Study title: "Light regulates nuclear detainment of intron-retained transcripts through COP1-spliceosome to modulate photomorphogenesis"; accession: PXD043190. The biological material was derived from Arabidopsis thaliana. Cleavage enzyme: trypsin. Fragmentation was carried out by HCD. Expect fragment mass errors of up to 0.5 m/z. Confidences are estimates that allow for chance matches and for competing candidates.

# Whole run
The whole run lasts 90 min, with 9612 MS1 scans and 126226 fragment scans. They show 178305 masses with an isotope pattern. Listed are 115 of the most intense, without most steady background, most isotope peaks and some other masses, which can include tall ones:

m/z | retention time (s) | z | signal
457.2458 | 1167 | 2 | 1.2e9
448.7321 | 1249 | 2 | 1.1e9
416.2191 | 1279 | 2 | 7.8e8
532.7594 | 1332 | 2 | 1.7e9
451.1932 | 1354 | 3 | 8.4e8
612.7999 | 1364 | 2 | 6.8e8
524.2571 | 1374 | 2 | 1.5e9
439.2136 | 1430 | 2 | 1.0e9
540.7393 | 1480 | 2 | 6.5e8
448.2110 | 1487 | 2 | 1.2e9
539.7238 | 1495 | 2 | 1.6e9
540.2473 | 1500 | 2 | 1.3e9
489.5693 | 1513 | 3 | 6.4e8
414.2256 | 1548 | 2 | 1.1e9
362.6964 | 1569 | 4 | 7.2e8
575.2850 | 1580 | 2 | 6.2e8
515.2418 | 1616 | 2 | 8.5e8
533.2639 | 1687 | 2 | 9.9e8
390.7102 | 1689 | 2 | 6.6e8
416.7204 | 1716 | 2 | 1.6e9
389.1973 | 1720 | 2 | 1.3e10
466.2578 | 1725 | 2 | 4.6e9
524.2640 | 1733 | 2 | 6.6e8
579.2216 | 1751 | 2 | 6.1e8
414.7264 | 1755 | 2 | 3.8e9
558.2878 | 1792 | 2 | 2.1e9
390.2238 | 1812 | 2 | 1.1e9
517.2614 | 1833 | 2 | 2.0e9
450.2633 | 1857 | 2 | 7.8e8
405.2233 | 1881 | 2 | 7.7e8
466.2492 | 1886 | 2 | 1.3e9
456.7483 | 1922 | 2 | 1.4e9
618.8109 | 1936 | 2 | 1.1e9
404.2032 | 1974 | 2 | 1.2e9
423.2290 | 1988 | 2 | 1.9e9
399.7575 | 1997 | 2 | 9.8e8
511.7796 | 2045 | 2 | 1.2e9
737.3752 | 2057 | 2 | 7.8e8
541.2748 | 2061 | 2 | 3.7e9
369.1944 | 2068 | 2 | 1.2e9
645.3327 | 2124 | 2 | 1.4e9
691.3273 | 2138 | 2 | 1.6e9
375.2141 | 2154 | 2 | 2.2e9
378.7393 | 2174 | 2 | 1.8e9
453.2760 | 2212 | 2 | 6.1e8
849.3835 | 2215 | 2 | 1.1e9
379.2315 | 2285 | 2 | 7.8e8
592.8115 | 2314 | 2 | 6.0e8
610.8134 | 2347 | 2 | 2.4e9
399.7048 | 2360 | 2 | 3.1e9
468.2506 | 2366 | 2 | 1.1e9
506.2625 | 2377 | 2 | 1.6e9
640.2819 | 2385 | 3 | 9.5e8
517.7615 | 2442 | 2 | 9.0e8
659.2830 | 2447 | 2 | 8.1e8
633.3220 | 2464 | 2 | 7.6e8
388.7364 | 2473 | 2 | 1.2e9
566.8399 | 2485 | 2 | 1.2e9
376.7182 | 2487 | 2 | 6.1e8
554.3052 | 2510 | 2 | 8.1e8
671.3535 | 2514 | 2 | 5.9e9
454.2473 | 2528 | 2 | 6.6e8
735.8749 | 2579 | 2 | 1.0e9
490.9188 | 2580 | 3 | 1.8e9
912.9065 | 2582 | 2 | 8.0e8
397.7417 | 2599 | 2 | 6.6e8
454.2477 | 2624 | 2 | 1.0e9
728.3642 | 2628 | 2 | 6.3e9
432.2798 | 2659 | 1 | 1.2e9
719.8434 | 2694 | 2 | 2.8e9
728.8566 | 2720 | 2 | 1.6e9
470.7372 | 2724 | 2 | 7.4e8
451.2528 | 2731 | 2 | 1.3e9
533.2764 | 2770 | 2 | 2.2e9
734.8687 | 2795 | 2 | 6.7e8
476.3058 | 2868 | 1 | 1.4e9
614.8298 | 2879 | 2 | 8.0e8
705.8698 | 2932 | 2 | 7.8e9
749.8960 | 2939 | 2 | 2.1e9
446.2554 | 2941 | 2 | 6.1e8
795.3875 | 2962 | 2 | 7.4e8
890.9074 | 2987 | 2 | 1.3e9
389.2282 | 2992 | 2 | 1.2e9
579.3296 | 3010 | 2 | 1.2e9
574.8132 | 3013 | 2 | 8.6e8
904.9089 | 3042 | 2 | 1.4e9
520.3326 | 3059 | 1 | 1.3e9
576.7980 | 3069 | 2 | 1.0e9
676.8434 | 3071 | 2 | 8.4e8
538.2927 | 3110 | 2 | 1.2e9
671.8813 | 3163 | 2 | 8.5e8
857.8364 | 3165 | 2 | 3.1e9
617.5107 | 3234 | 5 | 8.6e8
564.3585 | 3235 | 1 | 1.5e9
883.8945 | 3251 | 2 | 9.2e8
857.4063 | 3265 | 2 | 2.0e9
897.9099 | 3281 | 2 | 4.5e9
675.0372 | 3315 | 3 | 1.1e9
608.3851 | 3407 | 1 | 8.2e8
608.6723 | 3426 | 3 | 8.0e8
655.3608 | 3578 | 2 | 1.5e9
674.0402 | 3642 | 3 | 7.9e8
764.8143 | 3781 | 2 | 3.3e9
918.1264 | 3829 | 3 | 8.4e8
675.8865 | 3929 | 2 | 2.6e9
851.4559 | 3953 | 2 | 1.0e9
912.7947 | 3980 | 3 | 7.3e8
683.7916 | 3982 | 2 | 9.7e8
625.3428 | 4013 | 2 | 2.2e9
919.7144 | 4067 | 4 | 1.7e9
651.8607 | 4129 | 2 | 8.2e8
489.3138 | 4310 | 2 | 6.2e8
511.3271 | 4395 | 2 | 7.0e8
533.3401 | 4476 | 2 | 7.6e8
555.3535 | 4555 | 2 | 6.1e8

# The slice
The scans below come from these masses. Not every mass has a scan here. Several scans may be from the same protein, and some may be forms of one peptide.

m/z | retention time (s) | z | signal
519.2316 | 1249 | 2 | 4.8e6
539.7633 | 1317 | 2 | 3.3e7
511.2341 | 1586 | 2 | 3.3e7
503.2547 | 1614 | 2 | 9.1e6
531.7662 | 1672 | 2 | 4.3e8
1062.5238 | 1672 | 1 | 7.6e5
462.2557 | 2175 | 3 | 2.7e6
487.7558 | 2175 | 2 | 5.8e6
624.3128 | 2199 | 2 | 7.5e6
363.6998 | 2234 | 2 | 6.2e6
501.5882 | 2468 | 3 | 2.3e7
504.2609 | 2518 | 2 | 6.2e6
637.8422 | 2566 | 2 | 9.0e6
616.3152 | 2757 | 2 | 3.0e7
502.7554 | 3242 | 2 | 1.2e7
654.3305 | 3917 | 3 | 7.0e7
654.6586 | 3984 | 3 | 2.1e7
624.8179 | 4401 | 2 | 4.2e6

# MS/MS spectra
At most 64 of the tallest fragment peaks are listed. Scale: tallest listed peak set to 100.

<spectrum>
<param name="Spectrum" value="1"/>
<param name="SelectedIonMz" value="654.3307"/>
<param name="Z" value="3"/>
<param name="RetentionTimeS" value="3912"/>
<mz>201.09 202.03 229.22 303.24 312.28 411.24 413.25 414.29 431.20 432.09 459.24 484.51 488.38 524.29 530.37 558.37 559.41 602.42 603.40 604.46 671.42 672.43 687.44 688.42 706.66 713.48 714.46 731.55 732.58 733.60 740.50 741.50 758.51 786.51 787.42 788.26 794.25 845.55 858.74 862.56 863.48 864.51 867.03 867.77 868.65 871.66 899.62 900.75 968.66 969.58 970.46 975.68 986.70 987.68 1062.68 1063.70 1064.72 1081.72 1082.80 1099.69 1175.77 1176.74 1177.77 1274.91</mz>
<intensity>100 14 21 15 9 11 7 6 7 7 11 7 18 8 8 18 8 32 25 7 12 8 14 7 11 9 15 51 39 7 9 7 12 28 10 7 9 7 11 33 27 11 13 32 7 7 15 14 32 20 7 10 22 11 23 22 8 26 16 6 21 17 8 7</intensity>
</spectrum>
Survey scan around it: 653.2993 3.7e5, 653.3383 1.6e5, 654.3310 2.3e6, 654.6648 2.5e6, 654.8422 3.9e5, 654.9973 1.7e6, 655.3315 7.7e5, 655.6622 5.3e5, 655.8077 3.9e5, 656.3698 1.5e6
Match: DLFSSHVLSLMENGQGVK - firm, 99%
Protein: ATP-dependent RNA helicase DEAH11, chloroplastic (At4g01020, P0CE10)
Assignments: 229.22 b2 | 303.24 y3 | 432.09 y8++ | 488.38 y5 | 602.42 y6 | 671.42 b12-H2O++ | 687.44 b6 | 688.42 b6 isotope | 706.66 y13++ | 713.48 y7-H2O | 714.46 y7-NH3 | 731.55 y7 | 758.51 a7 | 786.51 b7 | 787.42 b7 isotope | 845.55 y8-NH3 | 862.56 y8 | 867.03 y16++ | 871.66 a8 | 899.62 b8 | 968.66 b9-H2O | 969.58 b9-H2O isotope | 975.68 y9 | 986.70 b9 | 987.68 b9 isotope | 1062.68 y10 | 1081.72 b10-H2O | 1082.80 b10-H2O isotope | 1099.69 b10 | 1175.77 y11 | 1176.74 y11 isotope | 1274.91 y12

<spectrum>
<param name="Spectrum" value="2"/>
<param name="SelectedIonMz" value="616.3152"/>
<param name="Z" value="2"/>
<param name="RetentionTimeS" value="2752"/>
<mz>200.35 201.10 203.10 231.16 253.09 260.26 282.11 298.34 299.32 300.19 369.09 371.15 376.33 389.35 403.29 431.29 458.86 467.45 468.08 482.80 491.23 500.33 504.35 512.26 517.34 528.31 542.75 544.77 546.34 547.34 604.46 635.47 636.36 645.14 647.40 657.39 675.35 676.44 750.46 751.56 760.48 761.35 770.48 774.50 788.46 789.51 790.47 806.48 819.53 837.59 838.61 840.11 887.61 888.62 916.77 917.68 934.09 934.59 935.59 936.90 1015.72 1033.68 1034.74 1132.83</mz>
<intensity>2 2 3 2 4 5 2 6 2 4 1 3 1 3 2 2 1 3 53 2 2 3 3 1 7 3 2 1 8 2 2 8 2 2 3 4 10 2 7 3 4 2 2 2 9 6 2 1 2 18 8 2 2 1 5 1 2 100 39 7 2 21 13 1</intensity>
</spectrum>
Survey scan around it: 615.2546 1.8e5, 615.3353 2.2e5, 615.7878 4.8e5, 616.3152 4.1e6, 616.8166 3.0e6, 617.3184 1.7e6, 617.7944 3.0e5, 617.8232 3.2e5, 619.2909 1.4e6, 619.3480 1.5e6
Match: VVVPSDMDELK - firm, 99%
Protein: ATP-dependent RNA helicase DEAH11, chloroplastic (At4g01020, P0CE10)
Assignments: 260.26 y2 | 298.34 b3 | 389.35 y3 | 468.08 y8++ | 504.35 y4 | 517.34 y9++ | 635.47 y5 | 636.36 y5 isotope | 750.46 y6 | 751.56 y6 isotope | 837.59 y7 | 838.61 y7 isotope | 934.59 y8 | 935.59 y8 isotope | 1015.72 y9-H2O | 1033.68 y9 | 1034.74 y9 isotope

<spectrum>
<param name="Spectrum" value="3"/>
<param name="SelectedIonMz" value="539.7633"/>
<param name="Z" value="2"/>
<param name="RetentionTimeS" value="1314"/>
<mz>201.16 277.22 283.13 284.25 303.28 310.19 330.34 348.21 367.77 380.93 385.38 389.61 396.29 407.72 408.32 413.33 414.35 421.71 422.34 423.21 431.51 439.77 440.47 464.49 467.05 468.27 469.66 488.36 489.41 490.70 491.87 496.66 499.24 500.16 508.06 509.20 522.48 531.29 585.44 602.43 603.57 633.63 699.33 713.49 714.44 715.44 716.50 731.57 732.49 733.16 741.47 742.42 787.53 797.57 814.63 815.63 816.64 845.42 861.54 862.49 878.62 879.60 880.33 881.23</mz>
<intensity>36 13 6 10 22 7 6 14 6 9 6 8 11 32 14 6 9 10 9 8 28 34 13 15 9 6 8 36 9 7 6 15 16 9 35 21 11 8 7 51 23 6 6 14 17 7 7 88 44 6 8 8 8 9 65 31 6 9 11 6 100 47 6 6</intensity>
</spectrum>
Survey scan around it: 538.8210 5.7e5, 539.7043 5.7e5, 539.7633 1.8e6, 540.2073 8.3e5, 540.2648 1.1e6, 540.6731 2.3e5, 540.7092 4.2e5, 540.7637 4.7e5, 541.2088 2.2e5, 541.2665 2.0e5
Compared with scan 1, the neutral mass is about 882.46 Da lighter. Recurring here: scan 1's y3, y5, y6 and y7.
Match: SLM(ox)ENGQGVK - firm, 99%
Protein: ATP-dependent RNA helicase DEAH11, chloroplastic (At4g01020, P0CE10)
Assignments: 201.16 b2 | 303.28 y3 | 330.34 b3-H2O | 348.21 b3 | 413.33 y4-H2O | 414.35 y4-NH3 | 439.77 y8++ | 488.36 y5 | 489.41 y5 isotope | 585.44 y6-NH3 | 602.43 y6 | 603.57 y6 isotope | 713.49 y7-H2O | 714.44 y7-NH3 | 715.44 y7-NH3 isotope | 731.57 y7 | 732.49 y7 isotope | 878.62 y8 | 879.60 y8 isotope

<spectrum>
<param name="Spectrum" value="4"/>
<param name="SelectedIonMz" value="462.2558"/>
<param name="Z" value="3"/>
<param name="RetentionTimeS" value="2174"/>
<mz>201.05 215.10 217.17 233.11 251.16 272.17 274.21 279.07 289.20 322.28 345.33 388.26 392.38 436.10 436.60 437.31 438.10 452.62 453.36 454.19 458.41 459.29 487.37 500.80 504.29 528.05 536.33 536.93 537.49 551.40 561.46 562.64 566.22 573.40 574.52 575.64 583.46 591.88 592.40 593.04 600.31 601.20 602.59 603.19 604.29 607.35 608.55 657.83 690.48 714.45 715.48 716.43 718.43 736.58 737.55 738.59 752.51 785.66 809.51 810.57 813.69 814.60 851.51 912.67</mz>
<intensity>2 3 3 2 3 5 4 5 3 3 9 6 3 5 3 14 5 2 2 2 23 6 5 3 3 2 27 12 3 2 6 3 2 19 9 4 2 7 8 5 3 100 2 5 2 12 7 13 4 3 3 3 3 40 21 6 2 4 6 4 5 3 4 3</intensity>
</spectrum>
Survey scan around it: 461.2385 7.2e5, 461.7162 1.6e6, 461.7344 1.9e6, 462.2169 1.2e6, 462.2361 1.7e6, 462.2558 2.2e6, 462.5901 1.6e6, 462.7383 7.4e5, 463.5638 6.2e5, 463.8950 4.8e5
Match: ALEAERDLVVNR - tentative, 50% / AIEAERDLVVNR - tentative, 50%
Protein: ATP-dependent RNA helicase DEAH11, chloroplastic (At4g01020, P0CE10) (or a close relative)
Assignments (top candidate): 289.20 y2 | 388.26 y3 | 487.37 y4 | 500.80 y8++ | 536.33 y9++ | 600.31 y5 | 601.20 y10++ | 657.83 y11++

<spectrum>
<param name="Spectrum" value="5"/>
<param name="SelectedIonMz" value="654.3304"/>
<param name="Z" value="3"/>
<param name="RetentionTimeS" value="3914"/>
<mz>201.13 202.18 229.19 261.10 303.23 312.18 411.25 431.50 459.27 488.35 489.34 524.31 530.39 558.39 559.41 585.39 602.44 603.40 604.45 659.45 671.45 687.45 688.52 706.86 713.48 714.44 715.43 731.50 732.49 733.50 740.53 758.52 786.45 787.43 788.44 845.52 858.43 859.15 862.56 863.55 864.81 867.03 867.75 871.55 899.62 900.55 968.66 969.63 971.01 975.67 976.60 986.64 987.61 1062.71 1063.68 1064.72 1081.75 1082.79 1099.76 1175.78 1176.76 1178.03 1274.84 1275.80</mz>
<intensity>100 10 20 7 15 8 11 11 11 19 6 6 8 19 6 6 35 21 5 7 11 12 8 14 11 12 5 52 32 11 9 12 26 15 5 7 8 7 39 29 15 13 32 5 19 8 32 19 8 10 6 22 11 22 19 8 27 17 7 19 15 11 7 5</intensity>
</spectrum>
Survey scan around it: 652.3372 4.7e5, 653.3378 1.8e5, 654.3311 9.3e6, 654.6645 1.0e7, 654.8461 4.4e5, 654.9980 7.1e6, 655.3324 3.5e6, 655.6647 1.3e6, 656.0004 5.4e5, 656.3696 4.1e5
The same precursor as scan 1 and at about the same time. Shared peaks include scan 1's y7, y8, y9, y10, y11, y12, y13++ and y16++.
Match: DLFSSHVLSLMENGQGVK - firm, 99%
Protein: ATP-dependent RNA helicase DEAH11, chloroplastic (At4g01020, P0CE10)
Assignments: 201.13 a2 | 229.19 b2 | 303.23 y3 | 431.50 y4 | 488.35 y5 or y9++ | 585.39 y6-NH3 | 602.44 y6 | 659.45 a6 | 671.45 b12-H2O++ | 687.45 b6 | 706.86 y13++ | 713.48 y7-H2O | 714.44 y7-NH3 | 715.43 y7-NH3 isotope | 731.50 y7 | 758.52 a7 | 786.45 b7 | 787.43 b7 isotope | 845.52 y8-NH3 | 862.56 y8 | 867.03 y16++ | 871.55 a8 | 899.62 b8 | 900.55 b8 isotope | 975.67 y9 | 976.60 y9 isotope | 986.64 b9 | 987.61 b9 isotope | 1062.71 y10 | 1099.76 b10 | 1175.78 y11 | 1176.76 y11 isotope | 1274.84 y12 | 1275.80 y12 isotope

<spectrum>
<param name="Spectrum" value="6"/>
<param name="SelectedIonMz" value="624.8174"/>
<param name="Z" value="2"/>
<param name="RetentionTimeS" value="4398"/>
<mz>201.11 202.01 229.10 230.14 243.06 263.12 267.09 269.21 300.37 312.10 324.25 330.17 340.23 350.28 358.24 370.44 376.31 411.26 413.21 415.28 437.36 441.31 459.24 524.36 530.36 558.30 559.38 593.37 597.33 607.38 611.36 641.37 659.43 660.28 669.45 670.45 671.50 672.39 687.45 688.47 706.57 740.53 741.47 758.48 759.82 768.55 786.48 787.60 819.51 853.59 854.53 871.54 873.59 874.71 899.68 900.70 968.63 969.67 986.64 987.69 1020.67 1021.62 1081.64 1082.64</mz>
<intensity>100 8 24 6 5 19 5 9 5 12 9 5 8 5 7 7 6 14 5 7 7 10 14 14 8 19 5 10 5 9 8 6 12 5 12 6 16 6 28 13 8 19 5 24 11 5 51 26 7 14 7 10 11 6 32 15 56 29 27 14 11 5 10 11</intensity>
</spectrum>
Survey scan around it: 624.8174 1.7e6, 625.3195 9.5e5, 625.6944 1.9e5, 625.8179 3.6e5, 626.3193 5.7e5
Compared with scan 5, this peptide measures about 712.35 Da lighter. The peaks in common include scan 5's b2, b6, b8 and b9. Moved by the same mass: that scan's y9 to 263.12 (y2 here), y10 to 350.28 (y3 here).
Match: DLFSSHVLSLM - firm, 99%
Protein: ATP-dependent RNA helicase DEAH11, chloroplastic (At4g01020, P0CE10)
Assignments: 201.11 a2 | 229.10 b2 | 263.12 y2 | 350.28 y3 | 358.24 b3-H2O | 376.31 b3 | 437.36 y8++ | 659.43 a6 | 669.45 b6-H2O | 670.45 b6-H2O isotope | 687.45 b6 | 688.47 b6 isotope | 758.48 a7 | 786.48 y7 | 787.60 y7 isotope | 871.54 a8 | 873.59 y8 | 874.71 y8 isotope | 899.68 b8 | 900.70 b8 isotope | 968.63 b9-H2O | 969.67 b9-H2O isotope | 986.64 b9 | 987.69 b9 isotope | 1020.67 y9 | 1021.62 y9 isotope | 1081.64 b10-H2O

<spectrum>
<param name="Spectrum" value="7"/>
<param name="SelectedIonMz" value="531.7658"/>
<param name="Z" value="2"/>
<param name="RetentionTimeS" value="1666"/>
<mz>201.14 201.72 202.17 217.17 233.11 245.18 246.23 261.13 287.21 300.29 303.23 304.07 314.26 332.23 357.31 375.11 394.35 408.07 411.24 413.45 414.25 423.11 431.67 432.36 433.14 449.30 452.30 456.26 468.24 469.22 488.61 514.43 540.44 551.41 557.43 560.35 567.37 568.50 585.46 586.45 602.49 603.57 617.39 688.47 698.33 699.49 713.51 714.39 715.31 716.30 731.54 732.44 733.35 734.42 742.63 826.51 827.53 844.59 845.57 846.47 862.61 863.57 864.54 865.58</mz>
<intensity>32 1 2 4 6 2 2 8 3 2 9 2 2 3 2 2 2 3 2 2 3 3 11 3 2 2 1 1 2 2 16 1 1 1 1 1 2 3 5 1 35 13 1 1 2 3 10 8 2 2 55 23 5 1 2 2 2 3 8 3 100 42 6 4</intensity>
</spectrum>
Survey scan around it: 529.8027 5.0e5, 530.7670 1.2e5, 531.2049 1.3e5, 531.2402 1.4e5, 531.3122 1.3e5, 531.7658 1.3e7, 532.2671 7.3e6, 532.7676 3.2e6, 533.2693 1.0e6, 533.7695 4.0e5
Relative to scan 3, this peptide measures about 15.99 Da lighter. Shared peaks include that scan's b2, y3, y6 and y7. Moved by the same mass: that scan's b3 to 332.23, y8 to 862.61.
Match: SLMENGQGVK - good, 95%
Protein: ATP-dependent RNA helicase DEAH11, chloroplastic (At4g01020, P0CE10)
Assignments: 201.14 b2 | 303.23 y3 | 314.26 b3-H2O | 332.23 b3 | 431.67 y4 or y8++ | 488.61 y5 or y9++ | 585.46 y6-NH3 | 586.45 y6-NH3 isotope | 602.49 y6 | 603.57 y6 isotope | 713.51 y7-H2O | 731.54 y7 | 732.44 y7 isotope | 844.59 y8-H2O | 845.57 y8-NH3 | 846.47 y8-NH3 isotope | 862.61 y8 | 863.57 y8 isotope

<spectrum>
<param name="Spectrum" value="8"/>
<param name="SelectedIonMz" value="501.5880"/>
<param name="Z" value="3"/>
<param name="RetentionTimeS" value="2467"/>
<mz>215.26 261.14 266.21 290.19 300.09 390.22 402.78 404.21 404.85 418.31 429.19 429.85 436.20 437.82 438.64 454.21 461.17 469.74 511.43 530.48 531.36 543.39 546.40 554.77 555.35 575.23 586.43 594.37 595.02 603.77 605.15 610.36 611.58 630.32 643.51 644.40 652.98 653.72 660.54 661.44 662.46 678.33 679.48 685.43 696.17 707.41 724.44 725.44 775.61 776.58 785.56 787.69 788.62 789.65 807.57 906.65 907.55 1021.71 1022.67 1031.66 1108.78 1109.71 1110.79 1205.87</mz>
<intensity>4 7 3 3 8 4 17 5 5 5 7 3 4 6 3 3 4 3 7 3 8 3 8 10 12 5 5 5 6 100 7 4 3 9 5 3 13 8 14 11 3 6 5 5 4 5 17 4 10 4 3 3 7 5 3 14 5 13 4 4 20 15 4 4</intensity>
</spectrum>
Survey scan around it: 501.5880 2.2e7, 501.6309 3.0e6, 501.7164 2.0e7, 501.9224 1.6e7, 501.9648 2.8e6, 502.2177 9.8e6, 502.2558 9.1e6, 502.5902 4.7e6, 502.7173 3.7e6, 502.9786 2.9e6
Compared with scan 2, the neutral mass is about 271.13 Da heavier. Shifted by that mass: that scan's y3 to 660.54 (y5 here), y4 to 775.61 (y6 here), y5 to 906.65 (y7 here), y6 to 1021.71 (y8 here), y7 to 1108.78 (y9 here).
Match: VVVPSDMDELKDR - firm, 99%
Protein: ATP-dependent RNA helicase DEAH11, chloroplastic (At4g01020, P0CE10)
Assignments: 402.78 y10+++ | 511.43 y8++ | 554.77 y9++ | 603.77 y10++ | 643.51 y5-NH3 | 652.98 y11++ | 660.54 y5 | 775.61 y6 | 776.58 y6 isotope | 906.65 y7 | 907.55 y7 isotope | 1021.71 y8 | 1022.67 y8 isotope | 1108.78 y9 | 1109.71 y9 isotope | 1205.87 y10

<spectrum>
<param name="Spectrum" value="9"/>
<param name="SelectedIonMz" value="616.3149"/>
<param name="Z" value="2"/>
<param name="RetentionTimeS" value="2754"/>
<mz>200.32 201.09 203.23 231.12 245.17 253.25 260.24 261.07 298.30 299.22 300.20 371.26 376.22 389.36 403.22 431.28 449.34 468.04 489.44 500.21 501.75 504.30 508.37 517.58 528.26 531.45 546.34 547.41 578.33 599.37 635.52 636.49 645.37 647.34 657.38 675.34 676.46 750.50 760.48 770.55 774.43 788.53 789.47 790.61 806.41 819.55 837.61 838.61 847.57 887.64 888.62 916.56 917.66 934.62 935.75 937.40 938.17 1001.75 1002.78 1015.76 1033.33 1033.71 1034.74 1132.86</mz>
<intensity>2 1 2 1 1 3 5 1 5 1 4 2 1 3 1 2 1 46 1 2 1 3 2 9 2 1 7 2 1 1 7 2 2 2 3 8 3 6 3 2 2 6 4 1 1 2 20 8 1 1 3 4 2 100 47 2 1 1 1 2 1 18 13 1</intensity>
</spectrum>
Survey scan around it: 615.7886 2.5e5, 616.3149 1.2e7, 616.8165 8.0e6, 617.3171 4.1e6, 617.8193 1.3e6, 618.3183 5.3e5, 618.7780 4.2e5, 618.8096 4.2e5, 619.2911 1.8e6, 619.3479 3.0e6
The same precursor as scan 2 and at about the same time. Shared peaks include that scan's y4, y5, y6, y7, y8, y8++, y9 and y9++.
Match: VVVPSDMDELK - firm, 99%
Protein: ATP-dependent RNA helicase DEAH11, chloroplastic (At4g01020, P0CE10)
Assignments: 260.24 y2 | 298.30 b3 | 389.36 y3 | 468.04 y8++ | 504.30 y4 | 517.58 y9++ | 635.52 y5 | 636.49 y5 isotope | 750.50 y6 | 837.61 y7 | 838.61 y7 isotope | 916.56 y8-H2O | 917.66 y8-H2O isotope | 934.62 y8 | 935.75 y8 isotope | 1033.71 y9 | 1034.74 y9 isotope

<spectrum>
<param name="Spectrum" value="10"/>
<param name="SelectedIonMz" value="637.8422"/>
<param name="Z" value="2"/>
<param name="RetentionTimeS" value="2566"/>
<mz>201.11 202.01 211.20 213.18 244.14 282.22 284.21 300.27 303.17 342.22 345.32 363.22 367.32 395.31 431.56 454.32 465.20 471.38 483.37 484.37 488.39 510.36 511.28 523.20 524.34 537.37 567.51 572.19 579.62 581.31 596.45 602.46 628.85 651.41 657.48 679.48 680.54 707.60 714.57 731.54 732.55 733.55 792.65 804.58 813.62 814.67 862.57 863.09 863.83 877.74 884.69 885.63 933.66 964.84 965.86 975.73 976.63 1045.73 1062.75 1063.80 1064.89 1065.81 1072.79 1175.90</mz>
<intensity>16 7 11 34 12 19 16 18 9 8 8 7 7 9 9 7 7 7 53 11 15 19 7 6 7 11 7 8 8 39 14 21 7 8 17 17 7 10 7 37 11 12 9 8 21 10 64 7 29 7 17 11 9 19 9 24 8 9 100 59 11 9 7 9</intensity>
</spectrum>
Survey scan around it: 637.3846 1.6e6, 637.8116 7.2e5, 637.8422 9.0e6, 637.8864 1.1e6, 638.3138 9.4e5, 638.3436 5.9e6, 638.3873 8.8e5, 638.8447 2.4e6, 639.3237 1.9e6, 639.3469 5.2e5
Relative to scan 7, this peptide measures about 212.15 Da heavier. The peaks in common include that scan's y6, y7 and y8.
Match: VLSLMENGQGVK - firm, 99%
Protein: ATP-dependent RNA helicase DEAH11, chloroplastic (At4g01020, P0CE10)
Assignments: 213.18 b2 | 282.22 b3-H2O | 300.27 b3 | 395.31 b4-H2O | 471.38 y5-NH3 | 488.39 y5 | 579.62 y11-H2O++ | 602.46 y6 | 714.57 y7-NH3 | 731.54 y7 | 732.55 y7 isotope | 862.57 y8 | 975.73 y9 | 976.63 y9 isotope | 1062.75 y10 | 1063.80 y10 isotope

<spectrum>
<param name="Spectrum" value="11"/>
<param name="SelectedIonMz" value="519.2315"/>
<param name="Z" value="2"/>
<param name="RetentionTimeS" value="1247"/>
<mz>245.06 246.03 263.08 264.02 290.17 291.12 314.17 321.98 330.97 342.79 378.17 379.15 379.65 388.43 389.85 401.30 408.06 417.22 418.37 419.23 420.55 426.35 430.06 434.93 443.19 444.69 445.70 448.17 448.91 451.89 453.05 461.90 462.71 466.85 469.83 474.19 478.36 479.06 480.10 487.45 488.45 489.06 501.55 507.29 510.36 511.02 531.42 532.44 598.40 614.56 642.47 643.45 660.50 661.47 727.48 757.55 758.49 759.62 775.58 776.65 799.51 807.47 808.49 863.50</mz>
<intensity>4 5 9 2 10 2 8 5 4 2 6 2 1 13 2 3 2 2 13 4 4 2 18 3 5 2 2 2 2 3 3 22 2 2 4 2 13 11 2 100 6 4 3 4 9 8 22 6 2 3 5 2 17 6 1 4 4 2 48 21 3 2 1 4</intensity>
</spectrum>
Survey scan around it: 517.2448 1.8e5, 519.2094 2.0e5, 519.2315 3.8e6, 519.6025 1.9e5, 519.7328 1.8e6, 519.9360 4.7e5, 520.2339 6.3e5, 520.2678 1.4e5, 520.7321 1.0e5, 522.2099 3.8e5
Match: DM(ox)DELKDR - firm, 99%
Protein: ATP-dependent RNA helicase DEAH11, chloroplastic (At4g01020, P0CE10)
Assignments: 245.06 b2-H2O | 263.08 b2 | 290.17 y2 | 378.17 b3 | 379.15 b3 isotope | 388.43 y6++ | 401.30 y3-NH3 | 418.37 y3 | 419.23 y3 isotope | 461.90 y7++ | 507.29 b4 | 510.36 precursor-H2O++ | 531.42 y4 | 532.44 y4 isotope | 642.47 y5-H2O | 660.50 y5 | 661.47 y5 isotope | 757.55 y6-H2O | 758.49 y6-NH3 | 759.62 y6-NH3 isotope | 775.58 y6 | 776.65 y6 isotope | 863.50 b7

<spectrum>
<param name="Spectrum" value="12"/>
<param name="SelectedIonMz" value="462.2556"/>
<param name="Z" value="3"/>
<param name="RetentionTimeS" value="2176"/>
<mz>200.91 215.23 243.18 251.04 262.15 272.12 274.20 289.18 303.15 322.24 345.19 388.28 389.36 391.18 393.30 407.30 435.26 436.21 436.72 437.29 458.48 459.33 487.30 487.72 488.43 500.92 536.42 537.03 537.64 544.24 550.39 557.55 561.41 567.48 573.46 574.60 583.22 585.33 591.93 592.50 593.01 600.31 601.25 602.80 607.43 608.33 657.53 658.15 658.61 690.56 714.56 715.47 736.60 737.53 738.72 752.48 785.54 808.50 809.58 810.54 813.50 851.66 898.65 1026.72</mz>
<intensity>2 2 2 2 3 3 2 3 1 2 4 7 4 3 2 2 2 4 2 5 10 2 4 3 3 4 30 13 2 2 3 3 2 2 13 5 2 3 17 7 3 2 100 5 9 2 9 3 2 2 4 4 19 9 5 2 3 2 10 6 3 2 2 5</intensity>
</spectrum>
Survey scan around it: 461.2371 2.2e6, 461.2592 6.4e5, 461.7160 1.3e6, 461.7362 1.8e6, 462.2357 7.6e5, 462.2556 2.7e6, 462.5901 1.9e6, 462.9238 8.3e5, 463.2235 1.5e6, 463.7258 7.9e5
Match: ALEAERDLVVNR - tentative, 50% / AIEAERDLVVNR - tentative, 50%
Protein: ATP-dependent RNA helicase DEAH11, chloroplastic (At4g01020, P0CE10) (or a close relative)
Assignments (top candidate): 289.18 y2 | 388.28 y3 | 393.30 b7++ | 436.21 y7++ | 487.30 y4 | 500.92 y8++ | 536.42 y9++ | 591.93 y10-H2O++ | 601.25 y10++ | 657.53 y11++ | 785.54 b7 | 898.65 b8

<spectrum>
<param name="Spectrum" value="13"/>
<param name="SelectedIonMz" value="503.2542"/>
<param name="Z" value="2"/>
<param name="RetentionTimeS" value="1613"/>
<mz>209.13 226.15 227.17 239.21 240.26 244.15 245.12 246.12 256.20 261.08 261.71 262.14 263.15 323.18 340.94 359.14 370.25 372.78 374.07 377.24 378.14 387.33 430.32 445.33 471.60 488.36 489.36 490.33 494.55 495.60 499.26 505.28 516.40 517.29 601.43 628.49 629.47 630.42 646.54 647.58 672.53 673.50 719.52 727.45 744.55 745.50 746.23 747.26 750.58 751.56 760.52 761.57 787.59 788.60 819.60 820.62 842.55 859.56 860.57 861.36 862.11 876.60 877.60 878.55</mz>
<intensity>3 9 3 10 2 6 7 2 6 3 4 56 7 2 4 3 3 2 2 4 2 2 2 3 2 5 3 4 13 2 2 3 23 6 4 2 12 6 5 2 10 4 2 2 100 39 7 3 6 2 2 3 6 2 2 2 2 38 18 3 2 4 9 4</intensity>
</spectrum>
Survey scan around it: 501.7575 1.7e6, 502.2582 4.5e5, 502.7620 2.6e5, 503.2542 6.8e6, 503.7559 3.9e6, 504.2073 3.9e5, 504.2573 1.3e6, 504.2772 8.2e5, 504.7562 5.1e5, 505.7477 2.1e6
Match: VRMEIDDK - firm, 99%
Protein: ATP-dependent RNA helicase DEAH11, chloroplastic (At4g01020, P0CE10)
Assignments: 239.21 b2-NH3 | 256.20 b2 | 262.14 y2 | 370.25 b3-NH3 | 377.24 y3 | 387.33 b3 | 490.33 y4 | 494.55 precursor-H2O++ | 499.26 b4-NH3 | 516.40 b4 | 517.29 b4 isotope | 629.47 b5 | 630.42 b5 isotope | 727.45 b6-NH3 | 744.55 b6 | 745.50 b6 isotope | 750.58 y6 | 751.56 y6 isotope | 859.56 b7 | 860.57 b7 isotope

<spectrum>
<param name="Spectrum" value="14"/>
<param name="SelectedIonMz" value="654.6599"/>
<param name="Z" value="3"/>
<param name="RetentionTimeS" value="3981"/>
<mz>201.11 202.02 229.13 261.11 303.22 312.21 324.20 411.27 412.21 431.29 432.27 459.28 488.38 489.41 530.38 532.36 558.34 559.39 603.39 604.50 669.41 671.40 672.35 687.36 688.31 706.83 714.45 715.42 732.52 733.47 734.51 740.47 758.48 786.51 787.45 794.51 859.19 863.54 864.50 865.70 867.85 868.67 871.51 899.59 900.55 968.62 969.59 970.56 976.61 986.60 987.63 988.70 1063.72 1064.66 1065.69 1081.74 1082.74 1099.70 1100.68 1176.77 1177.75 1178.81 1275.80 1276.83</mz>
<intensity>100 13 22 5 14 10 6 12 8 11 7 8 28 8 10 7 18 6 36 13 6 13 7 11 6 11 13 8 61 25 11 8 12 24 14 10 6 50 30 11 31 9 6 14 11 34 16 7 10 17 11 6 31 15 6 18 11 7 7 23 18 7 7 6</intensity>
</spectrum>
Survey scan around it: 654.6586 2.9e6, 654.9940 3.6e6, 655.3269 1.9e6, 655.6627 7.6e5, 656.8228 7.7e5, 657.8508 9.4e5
Relative to scan 1, the neutral mass is about 0.99 Da heavier. Recurring here: scan 1's b6, b7, b8, b9, b10, y3, y5 and y13++.
Match: DLFSSHVLSLMEN(deam)GQGVK - good, 95%
Protein: ATP-dependent RNA helicase DEAH11, chloroplastic (At4g01020, P0CE10)
Assignments: 201.11 a2 | 303.22 y3 | 431.29 y4 | 488.38 y5 | 489.41 y5 isotope | 603.39 y6 | 604.50 y6 isotope | 669.41 b6-H2O | 671.40 b12-H2O++ | 687.36 b6 | 706.83 y13++ | 714.45 y7-H2O | 732.52 y7 | 733.47 y7 isotope | 758.48 a7 | 786.51 b7 | 787.45 b7 isotope | 863.54 y8 | 864.50 y8 isotope | 867.85 y16++ | 871.51 a8 | 899.59 b8 | 900.55 b8 isotope | 968.62 b9-H2O | 969.59 b9-H2O isotope | 976.61 y9 | 986.60 b9 | 987.63 b9 isotope | 1063.72 y10 | 1064.66 y10 isotope | 1099.70 b10 | 1176.77 y11 | 1177.75 y11 isotope | 1275.80 y12 | 1276.83 y12 isotope

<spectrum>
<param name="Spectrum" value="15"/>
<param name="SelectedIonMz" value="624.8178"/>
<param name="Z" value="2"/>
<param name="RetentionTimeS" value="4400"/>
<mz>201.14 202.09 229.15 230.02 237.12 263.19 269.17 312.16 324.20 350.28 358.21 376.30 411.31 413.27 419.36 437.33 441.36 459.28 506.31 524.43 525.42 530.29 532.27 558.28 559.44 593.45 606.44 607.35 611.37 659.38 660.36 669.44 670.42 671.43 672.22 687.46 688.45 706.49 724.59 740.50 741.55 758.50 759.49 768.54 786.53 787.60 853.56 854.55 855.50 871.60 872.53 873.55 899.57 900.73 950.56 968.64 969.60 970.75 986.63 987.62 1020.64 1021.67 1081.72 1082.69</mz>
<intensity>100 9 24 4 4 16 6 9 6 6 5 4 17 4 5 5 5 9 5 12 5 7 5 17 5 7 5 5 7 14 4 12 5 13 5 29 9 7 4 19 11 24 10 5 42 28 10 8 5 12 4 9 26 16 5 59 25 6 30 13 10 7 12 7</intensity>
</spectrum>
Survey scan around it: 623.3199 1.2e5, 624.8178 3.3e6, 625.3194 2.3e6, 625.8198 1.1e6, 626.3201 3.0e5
Same precursor as scan 6 and at about the same time. Shared peaks include scan 6's b8, b9, y2, y3, y7, y8, y8++ and y9.
Match: DLFSSHVLSLM - firm, 99%
Protein: ATP-dependent RNA helicase DEAH11, chloroplastic (At4g01020, P0CE10)
Assignments: 201.14 a2 | 229.15 b2 | 263.19 y2 | 350.28 y3 | 358.21 b3-H2O | 376.30 b3 | 437.33 y8++ | 532.27 b5-H2O | 659.38 a6 | 669.44 b6-H2O | 687.46 b6 | 688.45 b6 isotope | 758.50 a7 | 786.53 y7 | 871.60 a8 | 873.55 y8 | 899.57 b8 | 900.73 b8 isotope | 968.64 b9-H2O | 969.60 b9-H2O isotope | 986.63 b9 | 987.62 b9 isotope | 1020.64 y9 | 1021.67 y9 isotope | 1081.72 b10-H2O

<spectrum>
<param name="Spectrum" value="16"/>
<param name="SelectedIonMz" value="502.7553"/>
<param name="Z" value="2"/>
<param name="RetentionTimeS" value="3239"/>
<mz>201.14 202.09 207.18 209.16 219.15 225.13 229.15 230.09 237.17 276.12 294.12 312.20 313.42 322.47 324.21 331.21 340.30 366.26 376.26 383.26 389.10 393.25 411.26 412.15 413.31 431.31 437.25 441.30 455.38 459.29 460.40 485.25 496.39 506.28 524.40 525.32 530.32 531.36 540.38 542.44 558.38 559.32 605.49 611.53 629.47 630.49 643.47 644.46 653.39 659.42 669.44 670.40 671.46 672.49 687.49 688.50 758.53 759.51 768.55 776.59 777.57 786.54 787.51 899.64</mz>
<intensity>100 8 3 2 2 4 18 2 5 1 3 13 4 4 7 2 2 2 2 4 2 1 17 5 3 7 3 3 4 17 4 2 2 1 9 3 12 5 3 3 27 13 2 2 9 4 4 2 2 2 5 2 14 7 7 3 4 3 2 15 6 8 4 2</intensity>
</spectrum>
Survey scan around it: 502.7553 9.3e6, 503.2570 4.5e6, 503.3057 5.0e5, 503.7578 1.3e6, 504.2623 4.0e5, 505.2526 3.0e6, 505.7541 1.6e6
Against scan 6, this peptide measures about 244.12 Da lighter. Recurring here: scan 6's b2, b3, b6 and b8. Shifted by that mass: scan 6's y7 to 542.44 (y5 here), y8 to 629.47 (y6 here), y9 to 776.59 (y7 here).
Match: DLFSSHVLS - firm, 99%
Protein: ATP-dependent RNA helicase DEAH11, chloroplastic (At4g01020, P0CE10)
Assignments: 201.14 a2 | 229.15 b2 | 376.26 b3 | 455.38 y4 | 524.40 y5-H2O | 525.32 y5-H2O isotope | 542.44 y5 | 611.53 y6-H2O | 629.47 y6 | 630.49 y6 isotope | 659.42 a6 | 669.44 b6-H2O | 670.40 b6-H2O isotope | 687.49 b6 | 688.50 b6 isotope | 768.55 b7-H2O | 776.59 y7 | 777.57 y7 isotope | 786.54 b7 | 787.51 b7 isotope | 899.64 b8

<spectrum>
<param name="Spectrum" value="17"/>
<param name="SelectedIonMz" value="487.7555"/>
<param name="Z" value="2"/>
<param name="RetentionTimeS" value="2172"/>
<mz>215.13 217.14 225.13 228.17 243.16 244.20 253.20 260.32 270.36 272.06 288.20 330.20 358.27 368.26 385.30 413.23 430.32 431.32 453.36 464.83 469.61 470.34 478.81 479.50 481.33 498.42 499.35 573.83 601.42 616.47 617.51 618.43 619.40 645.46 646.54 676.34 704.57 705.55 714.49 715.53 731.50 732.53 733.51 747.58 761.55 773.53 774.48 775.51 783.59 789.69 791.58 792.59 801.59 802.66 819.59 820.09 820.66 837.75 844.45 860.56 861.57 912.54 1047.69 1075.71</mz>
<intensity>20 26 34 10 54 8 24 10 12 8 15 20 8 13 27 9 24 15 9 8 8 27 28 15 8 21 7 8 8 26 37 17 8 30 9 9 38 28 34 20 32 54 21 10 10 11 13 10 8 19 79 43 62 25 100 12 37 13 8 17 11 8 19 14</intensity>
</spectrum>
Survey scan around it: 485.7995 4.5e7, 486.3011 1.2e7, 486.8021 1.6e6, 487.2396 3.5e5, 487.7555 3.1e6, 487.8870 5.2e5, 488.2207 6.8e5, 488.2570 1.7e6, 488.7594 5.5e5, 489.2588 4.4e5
Match: LRDLFSSH - firm, 99%
Protein: ATP-dependent RNA helicase DEAH11, chloroplastic (At4g01020, P0CE10) (or a close relative)
Assignments: 243.16 y2 | 253.20 b2-NH3 | 270.36 b2 | 330.20 y3 | 368.26 b3-NH3 | 385.30 b3 | 478.81 precursor-H2O++ | 481.33 b4-NH3 | 498.42 b4 | 499.35 b4 isotope | 645.46 b5 | 646.54 b5 isotope | 714.49 b6-H2O | 715.53 b6-H2O isotope | 732.53 b6 | 733.51 b6 isotope | 801.59 b7-H2O | 802.66 b7-H2O isotope | 819.59 b7 | 844.45 y7-NH3

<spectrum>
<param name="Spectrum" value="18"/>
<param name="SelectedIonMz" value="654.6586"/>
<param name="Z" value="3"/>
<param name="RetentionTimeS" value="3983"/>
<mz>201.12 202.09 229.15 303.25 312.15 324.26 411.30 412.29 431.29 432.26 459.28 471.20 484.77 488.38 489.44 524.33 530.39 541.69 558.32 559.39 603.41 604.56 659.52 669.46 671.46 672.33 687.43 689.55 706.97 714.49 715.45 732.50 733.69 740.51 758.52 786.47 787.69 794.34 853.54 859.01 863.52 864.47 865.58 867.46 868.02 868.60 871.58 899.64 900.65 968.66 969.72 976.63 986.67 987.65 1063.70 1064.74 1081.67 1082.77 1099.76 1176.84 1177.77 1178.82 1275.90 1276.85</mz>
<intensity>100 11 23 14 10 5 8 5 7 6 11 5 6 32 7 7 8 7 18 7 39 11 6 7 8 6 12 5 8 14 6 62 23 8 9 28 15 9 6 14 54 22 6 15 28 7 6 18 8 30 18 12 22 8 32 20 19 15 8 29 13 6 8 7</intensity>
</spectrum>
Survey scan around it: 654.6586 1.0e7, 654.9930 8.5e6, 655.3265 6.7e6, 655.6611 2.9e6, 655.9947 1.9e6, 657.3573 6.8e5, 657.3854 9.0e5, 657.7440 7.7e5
Same precursor as scan 14 and at about the same time. The peaks in common include that scan's y7, y8, y9, y10, y11, y12, y13++ and y16++.
Match: DLFSSHVLSLMEN(deam)GQGVK - good, 95%
Protein: ATP-dependent RNA helicase DEAH11, chloroplastic (At4g01020, P0CE10)
Assignments: 201.12 a2 | 229.15 b2 | 303.25 y3 | 431.29 y4 | 488.38 y5 | 489.44 y5 isotope | 603.41 y6 | 604.56 y6 isotope | 659.52 a6 | 669.46 b6-H2O | 671.46 b12-H2O++ | 687.43 b6 | 706.97 y13++ | 714.49 y7-H2O | 732.50 y7 | 733.69 y7 isotope | 786.47 b7 | 794.34 y15++ | 863.52 y8 | 864.47 y8 isotope | 867.46 y16++ | 871.58 a8 | 899.64 b8 | 900.65 b8 isotope | 968.66 b9-H2O | 969.72 b9-H2O isotope | 976.63 y9 | 986.67 b9 | 987.65 b9 isotope | 1063.70 y10 | 1064.74 y10 isotope | 1081.67 b10-H2O | 1082.77 b10-H2O isotope | 1099.76 b10 | 1176.84 y11 | 1177.77 y11 isotope | 1275.90 y12 | 1276.85 y12 isotope

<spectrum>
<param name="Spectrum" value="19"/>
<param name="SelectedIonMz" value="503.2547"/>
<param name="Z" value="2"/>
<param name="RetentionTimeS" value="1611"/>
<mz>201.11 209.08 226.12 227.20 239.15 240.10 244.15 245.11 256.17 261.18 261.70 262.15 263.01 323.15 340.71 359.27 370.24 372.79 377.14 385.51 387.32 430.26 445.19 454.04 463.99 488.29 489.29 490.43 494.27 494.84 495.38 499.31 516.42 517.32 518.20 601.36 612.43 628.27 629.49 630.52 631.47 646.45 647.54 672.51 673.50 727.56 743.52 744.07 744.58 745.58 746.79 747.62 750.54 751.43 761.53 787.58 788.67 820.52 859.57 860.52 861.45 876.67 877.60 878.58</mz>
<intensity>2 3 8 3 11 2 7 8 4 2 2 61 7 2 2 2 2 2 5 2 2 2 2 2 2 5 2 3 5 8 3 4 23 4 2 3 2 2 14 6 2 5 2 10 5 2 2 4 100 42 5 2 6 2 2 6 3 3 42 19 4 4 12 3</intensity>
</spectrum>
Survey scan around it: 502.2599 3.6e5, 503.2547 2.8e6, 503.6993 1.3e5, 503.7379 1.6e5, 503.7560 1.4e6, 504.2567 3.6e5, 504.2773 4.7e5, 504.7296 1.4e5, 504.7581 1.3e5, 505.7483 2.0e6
Same precursor as scan 13 and at about the same time. Recurring here: that scan's b2, b4, b5, b6, b7, y2, y4 and y6.
Match: VRMEIDDK - firm, 99%
Protein: ATP-dependent RNA helicase DEAH11, chloroplastic (At4g01020, P0CE10)
Assignments: 239.15 b2-NH3 | 245.11 y2-NH3 | 256.17 b2 | 262.15 y2 | 490.43 y4 | 499.31 b4-NH3 | 516.42 b4 | 517.32 b4 isotope | 612.43 b5-NH3 | 629.49 b5 | 630.52 b5 isotope | 744.58 b6 | 745.58 b6 isotope | 750.54 y6 | 751.43 y6 isotope | 859.57 b7 | 860.52 b7 isotope

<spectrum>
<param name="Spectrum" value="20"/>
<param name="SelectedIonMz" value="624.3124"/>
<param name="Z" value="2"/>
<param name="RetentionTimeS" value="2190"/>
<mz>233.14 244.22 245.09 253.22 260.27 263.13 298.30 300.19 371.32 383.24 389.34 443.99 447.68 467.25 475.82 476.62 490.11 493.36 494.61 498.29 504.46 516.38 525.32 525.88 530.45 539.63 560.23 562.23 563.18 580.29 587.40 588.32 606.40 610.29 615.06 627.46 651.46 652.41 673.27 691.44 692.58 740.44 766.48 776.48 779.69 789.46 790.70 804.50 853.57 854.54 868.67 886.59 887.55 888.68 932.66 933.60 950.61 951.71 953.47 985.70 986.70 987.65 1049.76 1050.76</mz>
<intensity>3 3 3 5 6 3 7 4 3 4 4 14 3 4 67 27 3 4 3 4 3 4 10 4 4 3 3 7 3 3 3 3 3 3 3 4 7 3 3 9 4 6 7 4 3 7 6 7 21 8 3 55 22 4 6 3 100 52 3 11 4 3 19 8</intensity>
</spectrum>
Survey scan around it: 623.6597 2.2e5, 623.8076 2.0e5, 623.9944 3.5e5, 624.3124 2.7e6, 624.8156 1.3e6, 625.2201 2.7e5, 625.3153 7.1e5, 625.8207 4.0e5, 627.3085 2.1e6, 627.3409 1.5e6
Compared with scan 2, the neutral mass is about 15.99 Da heavier. The peaks in common include that scan's b3, y2, y3 and y4. Moved by the same mass, divided by the ion's charge: scan 2's y5 to 651.46, y6 to 766.48, y7 to 853.57, y8 to 950.61, y8++ to 475.82.
Match: VVVPSDM(ox)DELK - firm, 99%
Protein: ATP-dependent RNA helicase DEAH11, chloroplastic (At4g01020, P0CE10)
Assignments: 260.27 y2 | 298.30 b3 | 371.32 y3-H2O | 389.34 y3 | 475.82 y8++ | 504.46 y4 | 525.32 y9++ | 651.46 y5 | 652.41 y5 isotope | 766.48 y6 | 853.57 y7 | 854.54 y7 isotope | 950.61 y8 | 951.71 y8 isotope | 1049.76 y9 | 1050.76 y9 isotope

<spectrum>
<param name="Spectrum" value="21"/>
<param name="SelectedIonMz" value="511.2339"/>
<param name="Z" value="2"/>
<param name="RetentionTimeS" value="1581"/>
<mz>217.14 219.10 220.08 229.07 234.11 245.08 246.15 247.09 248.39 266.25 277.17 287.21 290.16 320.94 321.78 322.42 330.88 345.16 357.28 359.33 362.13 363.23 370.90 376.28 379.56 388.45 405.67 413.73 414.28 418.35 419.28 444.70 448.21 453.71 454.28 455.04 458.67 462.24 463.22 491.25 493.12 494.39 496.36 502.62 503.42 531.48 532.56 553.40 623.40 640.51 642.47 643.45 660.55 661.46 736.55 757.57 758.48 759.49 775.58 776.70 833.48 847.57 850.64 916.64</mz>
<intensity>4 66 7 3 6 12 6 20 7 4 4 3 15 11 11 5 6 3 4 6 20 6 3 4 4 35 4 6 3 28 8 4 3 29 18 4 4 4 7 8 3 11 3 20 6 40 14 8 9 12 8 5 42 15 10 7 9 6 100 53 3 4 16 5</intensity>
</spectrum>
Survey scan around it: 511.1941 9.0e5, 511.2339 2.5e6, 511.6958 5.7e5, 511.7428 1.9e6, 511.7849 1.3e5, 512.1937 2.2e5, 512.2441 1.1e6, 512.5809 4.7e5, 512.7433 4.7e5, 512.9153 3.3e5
Relative to scan 11, this peptide measures about 16.00 Da lighter. Shared peaks include scan 11's y2, y3, y4, y5, y6 and y6++. Moved by the same mass, divided by the ion's charge: that scan's b2 to 247.09, b3 to 362.13, b4 to 491.25, b7 to 847.57, y7++ to 453.71.
Match: DMDELKDR - firm, 99%
Protein: ATP-dependent RNA helicase DEAH11, chloroplastic (At4g01020, P0CE10)
Assignments: 219.10 a2 | 229.07 b2-H2O | 247.09 b2 | 290.16 y2 | 362.13 b3 | 363.23 b3 isotope | 388.45 y6++ | 418.35 y3 | 419.28 y3 isotope | 453.71 y7++ | 491.25 b4 | 502.62 precursor-H2O++ | 531.48 y4 | 532.56 y4 isotope | 642.47 y5-H2O | 660.55 y5 | 661.46 y5 isotope | 757.57 y6-H2O | 758.48 y6-NH3 | 759.49 y6-NH3 isotope | 775.58 y6 | 776.70 y6 isotope | 847.57 b7

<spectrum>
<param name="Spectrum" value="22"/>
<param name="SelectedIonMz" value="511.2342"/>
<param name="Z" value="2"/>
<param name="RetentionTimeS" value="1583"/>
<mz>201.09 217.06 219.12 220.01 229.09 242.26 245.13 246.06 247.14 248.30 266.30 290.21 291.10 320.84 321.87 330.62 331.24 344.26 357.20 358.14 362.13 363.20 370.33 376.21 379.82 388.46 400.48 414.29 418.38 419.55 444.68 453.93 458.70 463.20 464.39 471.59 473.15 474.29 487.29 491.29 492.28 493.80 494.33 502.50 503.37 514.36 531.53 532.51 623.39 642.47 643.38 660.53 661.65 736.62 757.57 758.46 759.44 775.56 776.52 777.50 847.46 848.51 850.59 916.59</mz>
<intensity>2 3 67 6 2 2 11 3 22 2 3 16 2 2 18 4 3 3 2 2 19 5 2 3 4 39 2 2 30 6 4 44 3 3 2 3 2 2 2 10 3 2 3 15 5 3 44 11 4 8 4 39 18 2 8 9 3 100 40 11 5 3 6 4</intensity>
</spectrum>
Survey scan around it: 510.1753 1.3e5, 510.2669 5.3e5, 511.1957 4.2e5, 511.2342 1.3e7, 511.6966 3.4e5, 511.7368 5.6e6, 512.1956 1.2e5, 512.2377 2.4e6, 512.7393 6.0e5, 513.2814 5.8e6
Same precursor as scan 21 and at about the same time. The peaks in common include scan 21's b7, y2, y3, y4, y5, y6, y6++ and y7++.
Match: DMDELKDR - firm, 99%
Protein: ATP-dependent RNA helicase DEAH11, chloroplastic (At4g01020, P0CE10)
Assignments: 219.12 a2 | 229.09 b2-H2O | 247.14 b2 | 290.21 y2 | 321.87 y5-H2O++ | 344.26 b3-H2O | 362.13 b3 | 363.20 b3 isotope | 388.46 y6++ | 400.48 y3-H2O | 418.38 y3 | 419.55 y3 isotope | 453.93 y7++ | 491.29 b4 | 492.28 b4 isotope | 502.50 precursor-H2O++ | 531.53 y4 | 532.51 y4 isotope | 642.47 y5-H2O | 660.53 y5 | 661.65 y5 isotope | 757.57 y6-H2O | 758.46 y6-NH3 | 759.44 y6-NH3 isotope | 775.56 y6 | 776.52 y6 isotope | 847.46 b7 | 848.51 b7 isotope

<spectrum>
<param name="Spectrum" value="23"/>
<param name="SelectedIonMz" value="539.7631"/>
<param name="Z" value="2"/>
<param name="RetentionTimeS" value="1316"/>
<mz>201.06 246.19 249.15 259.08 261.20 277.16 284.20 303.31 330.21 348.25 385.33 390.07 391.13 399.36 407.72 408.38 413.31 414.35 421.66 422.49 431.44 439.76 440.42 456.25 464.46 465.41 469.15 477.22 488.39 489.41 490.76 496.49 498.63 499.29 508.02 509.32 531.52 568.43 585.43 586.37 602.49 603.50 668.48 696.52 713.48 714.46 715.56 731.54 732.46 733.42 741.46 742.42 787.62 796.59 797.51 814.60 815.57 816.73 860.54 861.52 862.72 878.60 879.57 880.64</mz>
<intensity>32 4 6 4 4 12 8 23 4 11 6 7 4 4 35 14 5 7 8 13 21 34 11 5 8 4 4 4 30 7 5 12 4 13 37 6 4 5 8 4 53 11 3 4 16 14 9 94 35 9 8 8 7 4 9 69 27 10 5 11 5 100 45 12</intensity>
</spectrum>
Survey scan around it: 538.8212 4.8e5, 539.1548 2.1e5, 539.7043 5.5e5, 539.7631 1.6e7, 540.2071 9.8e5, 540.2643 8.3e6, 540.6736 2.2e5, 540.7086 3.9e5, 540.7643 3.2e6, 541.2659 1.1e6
The same precursor as scan 3 and at about the same time. Recurring here: that scan's b3, y3, y5, y6, y7, y8 and y8++.
Match: SLM(ox)ENGQGVK - firm, 99%
Protein: ATP-dependent RNA helicase DEAH11, chloroplastic (At4g01020, P0CE10)
Assignments: 246.19 y2 | 303.31 y3 | 330.21 b3-H2O | 348.25 b3 | 413.31 y4-H2O | 414.35 y4-NH3 | 431.44 y4 | 439.76 y8++ | 477.22 b4 | 488.39 y5 | 489.41 y5 isotope | 496.49 y9++ | 585.43 y6-NH3 | 586.37 y6-NH3 isotope | 602.49 y6 | 603.50 y6 isotope | 713.48 y7-H2O | 731.54 y7 | 732.46 y7 isotope | 860.54 y8-H2O | 861.52 y8-NH3 | 878.60 y8 | 879.57 y8 isotope

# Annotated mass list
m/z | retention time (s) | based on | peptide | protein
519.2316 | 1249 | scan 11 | DM(ox)DELKDR | At4g01020
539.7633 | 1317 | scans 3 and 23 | SLM(ox)ENGQGVK | At4g01020
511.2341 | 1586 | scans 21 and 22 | DMDELKDR | At4g01020
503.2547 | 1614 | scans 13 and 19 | VRMEIDDK | At4g01020
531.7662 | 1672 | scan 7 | SLMENGQGVK | At4g01020
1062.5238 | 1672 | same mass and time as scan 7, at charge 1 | SLMENGQGVK | At4g01020
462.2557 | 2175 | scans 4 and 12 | ALEAERDLVVNR (I or L uncertain) | At4g01020 (or a close relative)
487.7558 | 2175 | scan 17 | LRDLFSSH | At4g01020 (or a close relative)
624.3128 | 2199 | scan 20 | VVVPSDM(ox)DELK | At4g01020
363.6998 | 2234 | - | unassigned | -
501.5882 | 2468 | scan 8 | VVVPSDMDELKDR | At4g01020
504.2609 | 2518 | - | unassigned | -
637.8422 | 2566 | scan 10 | VLSLMENGQGVK | At4g01020
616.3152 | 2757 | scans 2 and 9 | VVVPSDMDELK | At4g01020
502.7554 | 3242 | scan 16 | DLFSSHVLS | At4g01020
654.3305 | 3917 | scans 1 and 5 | DLFSSHVLSLMENGQGVK | At4g01020
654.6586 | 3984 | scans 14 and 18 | DLFSSHVLSLMEN(deam)GQGVK | At4g01020
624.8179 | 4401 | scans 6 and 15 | DLFSSHVLSLM | At4g01020

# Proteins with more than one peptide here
- Scans 1, 2, 3, 4, 5, 6, 7, 8, 9, 10, 11, 12, 13, 14, 15, 16, 17, 18, 19, 20, 21, 22 and 23: 11 peptides of ATP-dependent RNA helicase DEAH11, chloroplastic (At4g01020, P0CE10). These scans cover residues 166-198, 200-207 and 230-241 of its 1787 residues. 2 of the peptides could also come from a close relative.